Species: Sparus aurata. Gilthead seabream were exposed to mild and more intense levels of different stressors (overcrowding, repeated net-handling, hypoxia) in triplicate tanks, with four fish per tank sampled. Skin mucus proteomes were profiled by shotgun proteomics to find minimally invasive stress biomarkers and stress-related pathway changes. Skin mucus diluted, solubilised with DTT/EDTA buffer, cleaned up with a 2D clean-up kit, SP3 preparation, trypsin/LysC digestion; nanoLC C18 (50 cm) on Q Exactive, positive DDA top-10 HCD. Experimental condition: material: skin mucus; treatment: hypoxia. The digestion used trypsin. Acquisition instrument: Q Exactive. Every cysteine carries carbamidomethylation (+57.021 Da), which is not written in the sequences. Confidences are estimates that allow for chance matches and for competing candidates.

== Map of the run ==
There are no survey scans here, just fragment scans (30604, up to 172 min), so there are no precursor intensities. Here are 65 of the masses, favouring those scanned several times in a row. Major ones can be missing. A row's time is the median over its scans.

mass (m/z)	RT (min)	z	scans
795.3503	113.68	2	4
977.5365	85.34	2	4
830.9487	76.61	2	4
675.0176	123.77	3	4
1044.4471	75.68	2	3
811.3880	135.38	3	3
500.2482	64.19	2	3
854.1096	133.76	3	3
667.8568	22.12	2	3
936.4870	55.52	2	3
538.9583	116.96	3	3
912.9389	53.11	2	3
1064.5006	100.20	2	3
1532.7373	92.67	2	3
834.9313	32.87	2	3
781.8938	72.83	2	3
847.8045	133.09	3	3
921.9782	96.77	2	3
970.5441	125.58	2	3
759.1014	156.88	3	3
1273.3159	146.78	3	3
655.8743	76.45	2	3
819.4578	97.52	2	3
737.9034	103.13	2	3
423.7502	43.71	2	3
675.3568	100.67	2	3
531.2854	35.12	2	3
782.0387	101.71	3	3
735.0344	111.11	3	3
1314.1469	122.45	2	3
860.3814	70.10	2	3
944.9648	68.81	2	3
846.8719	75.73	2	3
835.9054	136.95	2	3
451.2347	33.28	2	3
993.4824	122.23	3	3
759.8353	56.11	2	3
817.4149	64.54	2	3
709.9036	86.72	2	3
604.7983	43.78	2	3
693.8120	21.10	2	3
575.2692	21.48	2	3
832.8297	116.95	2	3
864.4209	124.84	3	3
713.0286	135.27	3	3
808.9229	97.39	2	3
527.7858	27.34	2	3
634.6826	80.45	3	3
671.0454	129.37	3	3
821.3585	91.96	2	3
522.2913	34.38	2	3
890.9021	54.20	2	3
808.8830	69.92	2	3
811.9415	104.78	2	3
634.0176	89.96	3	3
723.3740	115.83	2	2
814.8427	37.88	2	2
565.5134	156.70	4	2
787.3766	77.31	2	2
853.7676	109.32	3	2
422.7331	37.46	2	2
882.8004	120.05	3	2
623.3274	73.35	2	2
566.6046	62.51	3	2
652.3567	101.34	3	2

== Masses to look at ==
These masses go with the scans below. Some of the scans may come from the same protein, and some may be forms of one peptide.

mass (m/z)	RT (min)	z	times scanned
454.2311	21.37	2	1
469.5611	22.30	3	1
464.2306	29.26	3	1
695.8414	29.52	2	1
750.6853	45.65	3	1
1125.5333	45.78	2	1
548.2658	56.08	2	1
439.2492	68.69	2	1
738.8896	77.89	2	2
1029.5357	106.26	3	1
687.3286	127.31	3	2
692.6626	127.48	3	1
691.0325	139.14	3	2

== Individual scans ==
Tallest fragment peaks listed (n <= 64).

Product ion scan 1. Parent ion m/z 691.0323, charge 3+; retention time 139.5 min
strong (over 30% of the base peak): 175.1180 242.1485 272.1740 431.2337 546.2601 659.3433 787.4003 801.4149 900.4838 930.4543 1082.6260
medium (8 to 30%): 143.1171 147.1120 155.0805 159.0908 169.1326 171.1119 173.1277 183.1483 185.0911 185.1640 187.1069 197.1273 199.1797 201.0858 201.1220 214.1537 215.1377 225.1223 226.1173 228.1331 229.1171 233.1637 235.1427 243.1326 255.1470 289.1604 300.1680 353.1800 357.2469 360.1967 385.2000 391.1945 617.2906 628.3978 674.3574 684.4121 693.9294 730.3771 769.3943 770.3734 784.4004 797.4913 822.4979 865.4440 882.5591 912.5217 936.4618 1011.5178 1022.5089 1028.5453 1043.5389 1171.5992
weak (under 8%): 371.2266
Rank 1: KLEMDLAELQLQIDAANR (prob. 99%)
Source protein: Myosin-9 (MYH9, A0A671YFK1)
Ion assignments: 930.4543: b8, 659.3433: y6, 546.2601: y5, 787.4003: y7, 900.4838: y8, 431.2337: y4, 242.1485: internal LQ, 175.1180: y1, 801.4149: b7, 730.3771: b6, 1043.5389: b9, 1171.5992: b10, 770.3734: y7-NH3, 1028.5453: y9, 225.1223: internal LE-H2O, 201.1220: internal DL-CO, 360.1967: y3, 215.1377: internal LE-CO, 617.2906: b5, 214.1537: internal LQ-CO, 385.2000: y7-H2O^2, 229.1171: internal DL, 201.0858: internal AE, 243.1326: internal LE, 1011.5178: y9-NH3, 289.1604: y2, 769.3943: y7-H2O, 371.2266: b3

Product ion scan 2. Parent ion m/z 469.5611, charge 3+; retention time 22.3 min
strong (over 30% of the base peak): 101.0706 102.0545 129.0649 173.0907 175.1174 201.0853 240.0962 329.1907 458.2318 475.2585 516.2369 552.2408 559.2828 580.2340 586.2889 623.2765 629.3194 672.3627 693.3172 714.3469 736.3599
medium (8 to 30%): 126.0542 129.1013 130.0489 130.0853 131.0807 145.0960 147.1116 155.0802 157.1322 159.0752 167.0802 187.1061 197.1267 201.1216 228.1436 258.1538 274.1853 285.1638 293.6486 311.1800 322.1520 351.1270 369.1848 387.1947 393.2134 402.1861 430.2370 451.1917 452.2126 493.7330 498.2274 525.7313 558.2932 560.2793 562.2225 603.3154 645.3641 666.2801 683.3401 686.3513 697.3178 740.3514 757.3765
Rank 1: RATEQQLEEM[Oxidation]R (prob. 99%)
Source protein: Myosin-9 (MYH9, A0A671YFK1)
Ion assignments: 458.2318: b4, 101.0706: imm. Q, 516.2369: y4-CH4SO, 586.2889: b5, 580.2340: y4, 629.3194: y5-CH4SO, 102.0545: imm. E, 714.3469: b6, 175.1174: y1, 329.1907: b3, 693.3172: y5, 258.1538: y2-CH4SO, 686.3513: a6, 387.1947: y3-CH4SO, 451.1917: y3, 430.2370: a4, 311.1800: b3-H2O, 228.1436: b2, 558.2932: a5, 322.1520: y2, 293.6486: b5^2, 697.3178: b6-NH3, 562.2225: y4-H2O, 402.1861: y6-H2O^2, 757.3765: y6-CH4SO

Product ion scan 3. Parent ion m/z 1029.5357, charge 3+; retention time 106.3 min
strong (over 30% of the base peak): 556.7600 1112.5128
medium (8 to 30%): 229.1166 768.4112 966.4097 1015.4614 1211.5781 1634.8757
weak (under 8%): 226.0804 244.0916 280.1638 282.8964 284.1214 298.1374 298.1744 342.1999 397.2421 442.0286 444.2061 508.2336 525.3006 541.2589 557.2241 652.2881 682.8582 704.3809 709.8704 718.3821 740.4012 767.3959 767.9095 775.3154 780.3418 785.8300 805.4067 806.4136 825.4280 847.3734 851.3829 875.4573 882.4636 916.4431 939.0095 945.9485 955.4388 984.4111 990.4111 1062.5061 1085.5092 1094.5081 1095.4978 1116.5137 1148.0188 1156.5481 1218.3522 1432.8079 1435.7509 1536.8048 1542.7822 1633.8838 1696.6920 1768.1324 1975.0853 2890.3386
Rank 1: DIIPSIVQQNKPVSDAAVVPPAEEQQADK (prob. 90%)
Source protein: Ring finger protein 31 (RNF31, A0A671YEL0)
Ion assignments: 1112.5128: y10, 556.7600: y10^2, 229.1166: b2, 1211.5781: y11, 1015.4614: y9, 1634.8757: b15, 342.1999: b3, 541.2589: internal PVSDAA, 298.1744: internal IPS, 397.2421: internal PSIV, 1094.5081: y10-H2O, 847.3734: y7, 1975.0853: b19, 525.3006: internal PSIVQ, 508.2336: y9^2, 444.2061: y4-NH3, 298.1374: internal PAE, 652.2881: internal PPAEEQ, 1432.8079: b13, 280.1638: internal IPS-H2O

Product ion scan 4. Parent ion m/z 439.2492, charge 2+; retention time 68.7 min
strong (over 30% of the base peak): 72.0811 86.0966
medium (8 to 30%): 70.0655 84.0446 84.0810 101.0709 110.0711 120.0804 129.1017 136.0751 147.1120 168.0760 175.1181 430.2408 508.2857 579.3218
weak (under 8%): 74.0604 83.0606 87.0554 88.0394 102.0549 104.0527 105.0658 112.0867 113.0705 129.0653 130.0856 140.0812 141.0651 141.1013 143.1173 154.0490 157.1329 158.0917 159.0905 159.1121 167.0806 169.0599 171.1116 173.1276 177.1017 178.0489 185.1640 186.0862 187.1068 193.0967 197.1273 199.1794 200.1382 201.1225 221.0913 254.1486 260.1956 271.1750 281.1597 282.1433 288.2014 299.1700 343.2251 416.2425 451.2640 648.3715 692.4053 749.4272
Rank 1: QGLAGYLR (prob. 99%)
Source protein: Ring finger protein 31 (RNF31, A0A671YEL0)
Ion assignments: 86.0966: imm. L/I, 136.0751: imm. Y, 508.2857: y4, 430.2408: p-H2O^2, 175.1181: y1, 579.3218: y5, 84.0446: imm. Q-NH3, 101.0709: a1, 168.0760: b2-H2O, 282.1433: b3-NH3, 186.0862: b2, 692.4053: y6, 288.2014: y2, 158.0917: a2, 143.1173: internal GL-CO, 169.0599: b2-NH3, 749.4272: y7, 112.0867: imm. R-NH3, 271.1750: a3, 451.2640: y3, 221.0913: internal GY, 129.0653: internal AG, 281.1597: b3-H2O, 299.1700: b3, 193.0967: internal GY-CO, 171.1116: internal GL

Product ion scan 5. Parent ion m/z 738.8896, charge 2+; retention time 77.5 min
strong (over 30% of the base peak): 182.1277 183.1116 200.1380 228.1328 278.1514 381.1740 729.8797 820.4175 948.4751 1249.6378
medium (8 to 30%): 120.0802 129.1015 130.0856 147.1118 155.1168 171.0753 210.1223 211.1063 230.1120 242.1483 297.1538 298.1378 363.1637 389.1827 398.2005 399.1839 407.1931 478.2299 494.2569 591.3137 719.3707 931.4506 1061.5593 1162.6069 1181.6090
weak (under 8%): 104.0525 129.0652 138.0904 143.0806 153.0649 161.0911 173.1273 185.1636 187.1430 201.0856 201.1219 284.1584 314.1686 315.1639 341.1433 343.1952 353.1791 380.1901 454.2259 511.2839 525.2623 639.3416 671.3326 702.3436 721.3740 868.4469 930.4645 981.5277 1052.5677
Rank 1: QVSTLQTQLAEMK (prob. 99%)
Source protein: Myosin-9 (MYH9, A0A671YFK1)
Ion assignments: 200.1380: a2, 1249.6378: y11, 820.4175: y7, 729.8797: p-H2O^2, 948.4751: y8, 228.1328: b2, 278.1514: y2, 478.2299: y4, 147.1118: y1, 931.4506: y8-NH3, 1061.5593: y9, 591.3137: y5, 210.1223: b2-H2O, 129.1015: y1-H2O, 389.1827: y3-H2O, 1162.6069: y10, 407.1931: y3, 719.3707: y6, 211.1063: b2-NH3, 399.1839: b4-NH3, 297.1538: b3-H2O, 242.1483: internal LQ, 398.2005: b4-H2O, 1181.6090: b11-H2O, 298.1378: b3-NH3, 130.0856: y1-NH3, 230.1120: internal QT, 868.4469: b8-H2O, 930.4645: y8-H2O, 315.1639: b3, 702.3436: y6-NH3, 343.1952: internal TLQ, 104.0525: imm. M, 639.3416: b6-H2O, 1052.5677: b10-H2O, 981.5277: b9-H2O, 314.1686: internal LAE, 201.0856: internal AE, 511.2839: b5-H2O

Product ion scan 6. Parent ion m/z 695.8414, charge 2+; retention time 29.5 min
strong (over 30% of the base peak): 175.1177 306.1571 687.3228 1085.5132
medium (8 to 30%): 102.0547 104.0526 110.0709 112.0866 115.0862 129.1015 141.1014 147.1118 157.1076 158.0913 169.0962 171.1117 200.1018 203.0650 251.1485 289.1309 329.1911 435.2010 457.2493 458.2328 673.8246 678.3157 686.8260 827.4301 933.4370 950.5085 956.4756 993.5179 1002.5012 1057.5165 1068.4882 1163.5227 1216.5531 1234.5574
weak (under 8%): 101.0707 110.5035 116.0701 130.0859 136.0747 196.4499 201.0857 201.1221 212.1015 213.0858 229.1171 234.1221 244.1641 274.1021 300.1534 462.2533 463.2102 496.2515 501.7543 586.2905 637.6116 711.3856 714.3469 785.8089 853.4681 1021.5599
Compared with scan 2, the neutral mass is about 15.99 Da lighter. The peaks in common include scan 2's b3, b4, b5, b6 and y1. Moved by the same mass: scan 2's y2 to 306.1571, y3 to 435.2010.
Rank 1: RATEQQLEEMR (prob. 99%)
Source protein: Myosin-9 (MYH9, A0A671YFK1)
Ion assignments: 687.3228: p-NH3^2, 306.1571: y2, 1085.5132: b9, 175.1177: y1, 956.4756: b8, 435.2010: y3, 1234.5574: y10, 158.0913: y1-NH3, 329.1911: b3, 1057.5165: a9, 458.2328: b4, 827.4301: b7, 933.4370: y7, 289.1309: y2-NH3, 157.1076: y1-H2O, 104.0526: imm. M, 112.0866: imm. R-NH3, 1163.5227: y9, 686.8260: p-H2O^2, 102.0547: imm. E, 1068.4882: b9-NH3, 1216.5531: b10, 714.3469: b6, 586.2905: b5, 101.0707: imm. Q

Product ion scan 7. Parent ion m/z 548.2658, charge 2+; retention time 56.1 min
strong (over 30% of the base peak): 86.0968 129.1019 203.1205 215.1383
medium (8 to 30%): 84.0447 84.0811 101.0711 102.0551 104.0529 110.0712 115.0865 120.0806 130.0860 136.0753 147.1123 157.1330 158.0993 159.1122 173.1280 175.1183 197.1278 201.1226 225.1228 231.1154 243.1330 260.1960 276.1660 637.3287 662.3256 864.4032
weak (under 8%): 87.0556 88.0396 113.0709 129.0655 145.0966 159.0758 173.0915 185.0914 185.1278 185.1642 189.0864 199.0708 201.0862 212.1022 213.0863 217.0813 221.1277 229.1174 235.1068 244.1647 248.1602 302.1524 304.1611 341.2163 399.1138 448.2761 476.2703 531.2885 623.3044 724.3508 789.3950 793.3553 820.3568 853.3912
Rank 1: ELETM[Oxidation]TDLK (prob. 99%)
Source protein: Myosin-9 (MYH9, A0A671YFK1)
Ion assignments: 86.0968: imm. L/I, 215.1383: a2, 129.1019: y1-H2O, 102.0551: a1, 84.0811: imm. K-NH3, 147.1123: y1, 84.0447: imm. E-H2O, 104.0529: imm. M, 260.1960: y2, 130.0860: y1-NH3, 243.1330: b2, 225.1228: b2-H2O, 853.3912: y7, 789.3950: y7-CH4SO, 724.3508: y6, 88.0396: imm. D, 476.2703: y4, 623.3044: y5

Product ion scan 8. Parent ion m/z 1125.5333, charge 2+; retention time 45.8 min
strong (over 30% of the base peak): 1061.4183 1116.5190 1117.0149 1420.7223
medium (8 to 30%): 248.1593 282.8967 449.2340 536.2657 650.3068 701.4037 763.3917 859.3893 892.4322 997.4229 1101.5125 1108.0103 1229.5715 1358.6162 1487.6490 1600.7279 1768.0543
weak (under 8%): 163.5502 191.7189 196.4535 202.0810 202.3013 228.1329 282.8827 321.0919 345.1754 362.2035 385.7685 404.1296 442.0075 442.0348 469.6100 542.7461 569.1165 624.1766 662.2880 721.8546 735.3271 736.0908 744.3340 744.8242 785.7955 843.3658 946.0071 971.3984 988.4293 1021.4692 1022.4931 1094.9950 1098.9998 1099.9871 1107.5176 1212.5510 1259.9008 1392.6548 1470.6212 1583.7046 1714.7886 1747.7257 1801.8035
Rank 1: QTQTERDELQEEINSSNTK (prob. 99%)
Source protein: Myosin-9 (MYH9, A0A671YFK1)
Ion assignments: 1117.0149: p-NH3^2, 1116.5190: p-H2O^2, 1487.6490: b12, 650.3068: y6, 449.2340: y4, 536.2657: y5, 892.4322: y8, 1600.7279: b13, 763.3917: y7, 1358.6162: b11, 1101.5125: b9, 248.1593: y2, 859.3893: b7, 1229.5715: b10, 1021.4692: y9, 971.3984: b8-NH3, 988.4293: b8, 1714.7886: b14, 1801.8035: b15, 362.2035: y3, 735.3271: b12-H2O^2, 1583.7046: b13-NH3, 228.1329: internal IN, 202.0810: internal NS, 1470.6212: b12-NH3, 1212.5510: b10-NH3, 345.1754: y3-NH3, 744.3340: b12^2, 542.7461: b9-NH3^2

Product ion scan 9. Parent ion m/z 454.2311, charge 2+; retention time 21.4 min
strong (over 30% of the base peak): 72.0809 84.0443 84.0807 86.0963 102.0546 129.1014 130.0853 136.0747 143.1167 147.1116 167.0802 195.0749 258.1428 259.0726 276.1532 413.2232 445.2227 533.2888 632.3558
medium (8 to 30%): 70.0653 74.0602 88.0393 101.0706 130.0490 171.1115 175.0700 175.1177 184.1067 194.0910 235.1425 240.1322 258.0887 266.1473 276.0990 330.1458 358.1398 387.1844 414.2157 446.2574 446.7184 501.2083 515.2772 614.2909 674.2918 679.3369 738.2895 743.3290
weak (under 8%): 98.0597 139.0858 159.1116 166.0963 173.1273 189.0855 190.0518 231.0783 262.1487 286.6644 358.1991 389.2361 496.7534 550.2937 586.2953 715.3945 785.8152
Rank 1: QM[Oxidation]VSGLEK (prob. 99%)
Source protein: Myosin-9 (MYH9, A0A671YFK1)
Ion assignments: 259.0726: b2-NH3, 86.0963: imm. L/I, 72.0809: imm. V, 533.2888: y5, 147.1116: y1, 445.2227: p-H2O^2, 632.3558: y6, 143.1167: internal GL-CO, 129.1014: y1-H2O, 130.0853: y1-NH3, 258.1428: y2-H2O, 84.0807: imm. K-NH3, 276.1532: y2, 84.0443: imm. E-H2O, 102.0546: imm. E, 446.2574: y4, 101.0706: a1, 171.1115: internal GL, 614.2909: b6-H2O, 501.2083: b5-H2O, 358.1398: b3-NH3, 276.0990: b2, 387.1844: internal SGLE, 258.0887: b2-H2O, 743.3290: b7-H2O, 515.2772: y5-H2O, 715.3945: y7-CH4SO, 389.2361: y3

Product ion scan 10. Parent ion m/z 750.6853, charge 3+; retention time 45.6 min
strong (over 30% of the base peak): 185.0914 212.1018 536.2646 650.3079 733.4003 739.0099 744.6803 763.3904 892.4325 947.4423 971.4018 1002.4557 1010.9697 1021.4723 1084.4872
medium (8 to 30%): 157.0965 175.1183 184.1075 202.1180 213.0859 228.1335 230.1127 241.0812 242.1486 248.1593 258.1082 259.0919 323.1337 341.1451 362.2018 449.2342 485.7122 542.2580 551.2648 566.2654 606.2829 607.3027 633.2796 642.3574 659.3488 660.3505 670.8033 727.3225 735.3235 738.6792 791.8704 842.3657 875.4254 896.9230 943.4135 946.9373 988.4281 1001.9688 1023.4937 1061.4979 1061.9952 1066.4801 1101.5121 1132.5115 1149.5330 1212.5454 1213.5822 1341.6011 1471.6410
The same neutral mass as scan 8, at another charge and at about the same time. The peaks in common include scan 8's y2, y3, y4, y5, y6, y7, y8 and y9.
Rank 1: QTQTERDELQEEINSSNTK (prob. 99%)
Source protein: Myosin-9 (MYH9, A0A671YFK1)
Ion assignments: 650.3079: y6, 744.6803: p-H2O^3, 763.3904: y7, 971.4018: b8-NH3, 1084.4872: b9-NH3, 1021.4723: y9, 892.4325: y8, 536.2646: y5, 1010.9697: y17^2, 212.1018: b2-H2O, 1002.4557: y17-NH3^2, 947.4423: y16^2 13C, 248.1593: y2, 230.1127: b2, 606.2829: b10-H2O^2, 735.3235: b12-H2O^2, 449.2342: y4, 988.4281: b8, 1101.5121: b9, 485.7122: b8-H2O^2, 670.8033: b11-H2O^2, 213.0859: b2-NH3, 1149.5330: y10, 1212.5454: b10-NH3, 362.2018: y3, 1061.9952: y18^2 13C, 241.0812: internal EE-H2O, 1132.5115: y10-NH3, 228.1335: internal IN, 633.2796: y6-NH3, 566.2654: y10-H2O^2, 946.9373: y16^2, 242.1486: internal LQ, 341.1451: b3-NH3, 1061.4979: y18^2, 202.1180: a2, 842.3657: b7-NH3, 259.0919: internal EE, 258.1082: internal QE, 542.2580: b9-H2O^2, 791.8704: b13-H2O^2, 551.2648: b9^2

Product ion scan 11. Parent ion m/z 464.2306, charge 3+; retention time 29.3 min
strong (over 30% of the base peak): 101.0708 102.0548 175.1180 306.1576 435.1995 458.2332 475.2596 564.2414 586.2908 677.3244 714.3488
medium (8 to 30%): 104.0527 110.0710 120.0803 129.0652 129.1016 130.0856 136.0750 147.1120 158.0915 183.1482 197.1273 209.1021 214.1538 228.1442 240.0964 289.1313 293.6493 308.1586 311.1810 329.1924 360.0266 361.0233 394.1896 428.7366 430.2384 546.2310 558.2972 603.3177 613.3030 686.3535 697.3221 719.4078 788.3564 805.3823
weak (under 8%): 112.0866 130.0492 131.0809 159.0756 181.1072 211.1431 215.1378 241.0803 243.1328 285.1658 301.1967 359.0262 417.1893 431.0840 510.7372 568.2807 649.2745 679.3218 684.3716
Same neutral mass as scan 6, at another charge and at about the same time. Shared peaks include that scan's b3, b4, b5, b6, y1, y2 and y3.
Rank 1: RATEQQLEEMR (prob. 99%)
Source protein: Myosin-9 (MYH9, A0A671YFK1)
Ion assignments: 564.2414: y4, 458.2332: b4, 677.3244: y5, 101.0708: imm. Q, 586.2908: b5, 306.1576: y2, 175.1180: y1, 435.1995: y3, 714.3488: b6, 102.0548: imm. E, 329.1924: b3, 104.0527: imm. M, 546.2310: y4-H2O, 228.1442: b2, 430.2384: a4, 788.3564: y6-NH3, 686.3535: a6, 311.1810: b3-H2O, 805.3823: y6, 158.0915: y1-NH3, 293.6493: b5^2, 289.1313: y2-NH3, 558.2972: a5, 697.3221: b6-NH3, 394.1896: y6-H2O^2, 301.1967: a3, 112.0866: imm. R-NH3, 215.1378: internal LE-CO, 568.2807: b5-H2O, 417.1893: y3-H2O, 243.1328: internal LE

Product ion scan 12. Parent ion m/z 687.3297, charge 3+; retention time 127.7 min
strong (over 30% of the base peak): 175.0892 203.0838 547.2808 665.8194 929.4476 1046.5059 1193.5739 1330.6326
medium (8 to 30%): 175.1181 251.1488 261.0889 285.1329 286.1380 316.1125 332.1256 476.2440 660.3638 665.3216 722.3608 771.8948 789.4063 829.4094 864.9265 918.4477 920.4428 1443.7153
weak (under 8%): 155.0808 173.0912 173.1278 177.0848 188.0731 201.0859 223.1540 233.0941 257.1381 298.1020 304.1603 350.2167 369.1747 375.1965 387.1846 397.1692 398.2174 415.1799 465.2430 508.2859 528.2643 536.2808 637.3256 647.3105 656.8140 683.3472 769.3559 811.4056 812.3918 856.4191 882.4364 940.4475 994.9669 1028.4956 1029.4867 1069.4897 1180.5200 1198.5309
Rank 1: AMEADVLHFQEELATAER (prob. 99%)
Source protein: Myosin-9 (MYH9, A0A671YFK1)
Ion assignments: 175.0892: a2, 1193.5739: y10, 203.0838: b2, 665.8194: y11^2, 929.4476: y16^2, 1046.5059: y9, 547.2808: y5, 1330.6326: y11, 864.9265: y15^2, 476.2440: y4, 918.4477: y8, 660.3638: y6, 920.4428: y16-H2O^2, 175.1181: y1, 789.4063: y7, 829.4094: y14^2, 332.1256: b3, 316.1125: internal EAD, 722.3608: y12^2, 261.0889: internal ME, 251.1488: internal LH, 1443.7153: y12, 771.8948: y13^2, 286.1380: internal ADV, 285.1329: internal HF, 298.1020: internal EAD-H2O, 375.1965: y3, 415.1799: internal EADV, 1029.4867: y9-NH3, 155.0808: internal AT-H2O, 233.0941: internal ME-CO, 1028.4956: y9-H2O, 257.1381: internal HF-CO, 201.0859: internal EA, 465.2430: internal DVLH, 173.0912: internal AT, 304.1603: y2, 350.2167: internal VLH, 223.1540: internal LH-CO, 994.9669: y17^2, 656.8140: y11-H2O^2, 398.2174: internal LHF, 856.4191: y15-NH3^2

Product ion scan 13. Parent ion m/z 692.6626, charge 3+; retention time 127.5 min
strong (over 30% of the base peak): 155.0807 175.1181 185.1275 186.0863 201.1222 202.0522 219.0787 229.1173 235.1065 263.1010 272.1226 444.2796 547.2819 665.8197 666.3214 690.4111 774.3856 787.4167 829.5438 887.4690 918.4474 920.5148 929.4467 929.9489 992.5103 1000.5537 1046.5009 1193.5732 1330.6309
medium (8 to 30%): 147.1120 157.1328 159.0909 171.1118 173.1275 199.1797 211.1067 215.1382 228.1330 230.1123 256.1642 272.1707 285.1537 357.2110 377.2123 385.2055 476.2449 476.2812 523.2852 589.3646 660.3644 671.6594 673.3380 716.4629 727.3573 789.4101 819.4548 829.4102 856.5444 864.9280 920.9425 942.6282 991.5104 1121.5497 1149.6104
Against scan 12, this peptide measures about 16.00 Da heavier. Recurring here: scan 12's y8, y9, y10, y11, y11^2, y14^2, y15^2 and y16^2. Shifted by that mass: scan 12's b2 to 219.0787.
Rank 1: AM[Oxidation]EADVLHFQEELATAER (prob. 99%)
Source protein: Myosin-9 (MYH9, A0A671YFK1)
Ion assignments: 175.1181: y1, 1193.5732: y10, 929.9489: y16^2 13C, 929.4467: y16^2, 666.3214: y11^2 13C, 665.8197: y11^2, 219.0787: b2, 547.2819: y5, 155.0807: b2-CH4SO, 1330.6309: y11, 918.4474: y8, 1046.5009: y9, 789.4101: y7, 864.9280: y15^2, 920.9425: y16-NH3^2, 476.2449: y4, 230.1123: y4-NH3^2, 660.3644: y6, 357.2110: internal LATA, 829.4102: y14^2
Looks chimeric with: IAAVEQDVVTQTETLVTTR, charge 3, m/z 692.04; its peaks: 185.1275: b2, 256.1642: b3, 377.2123: y3, 476.2812: y4, 589.3646: y5, 690.4111: y6, 727.3573: b7, 819.4548: y7, 1149.6104: y10

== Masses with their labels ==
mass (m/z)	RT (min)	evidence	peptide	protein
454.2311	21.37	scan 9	QM[Oxidation]VSGLEK	MYH9
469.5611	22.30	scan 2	RATEQQLEEM[Oxidation]R	MYH9
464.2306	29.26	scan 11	RATEQQLEEMR	MYH9
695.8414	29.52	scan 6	RATEQQLEEMR	MYH9
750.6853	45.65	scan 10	QTQTERDELQEEINSSNTK	MYH9
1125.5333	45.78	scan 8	QTQTERDELQEEINSSNTK	MYH9
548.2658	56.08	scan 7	ELETM[Oxidation]TDLK	MYH9
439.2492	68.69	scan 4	QGLAGYLR	RNF31
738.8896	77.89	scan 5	QVSTLQTQLAEMK	MYH9
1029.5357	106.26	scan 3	DIIPSIVQQNKPVSDAAVVPPAEEQQADK	RNF31
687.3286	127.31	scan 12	AMEADVLHFQEELATAER	MYH9
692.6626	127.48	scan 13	AM[Oxidation]EADVLHFQEELATAER	MYH9
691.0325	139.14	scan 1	KLEMDLAELQLQIDAANR	MYH9

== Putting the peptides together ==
- Scans 1, 2, 5, 6, 7, 8, 9, 10, 11, 12 and 13: 7 peptides of Myosin-9 (MYH9, A0A671YFK1). These scans cover residues 1362-1374, 1438-1445, 1488-1496, 1532-1542, 1618-1635, 1681-1698 and 1702-1720 of its 1960 residues.
- Scans 3 and 4: 2 peptides of Ring finger protein 31 (RNF31, A0A671YEL0). These scans cover residues 180-208 and 906-913 of its 1112 residues.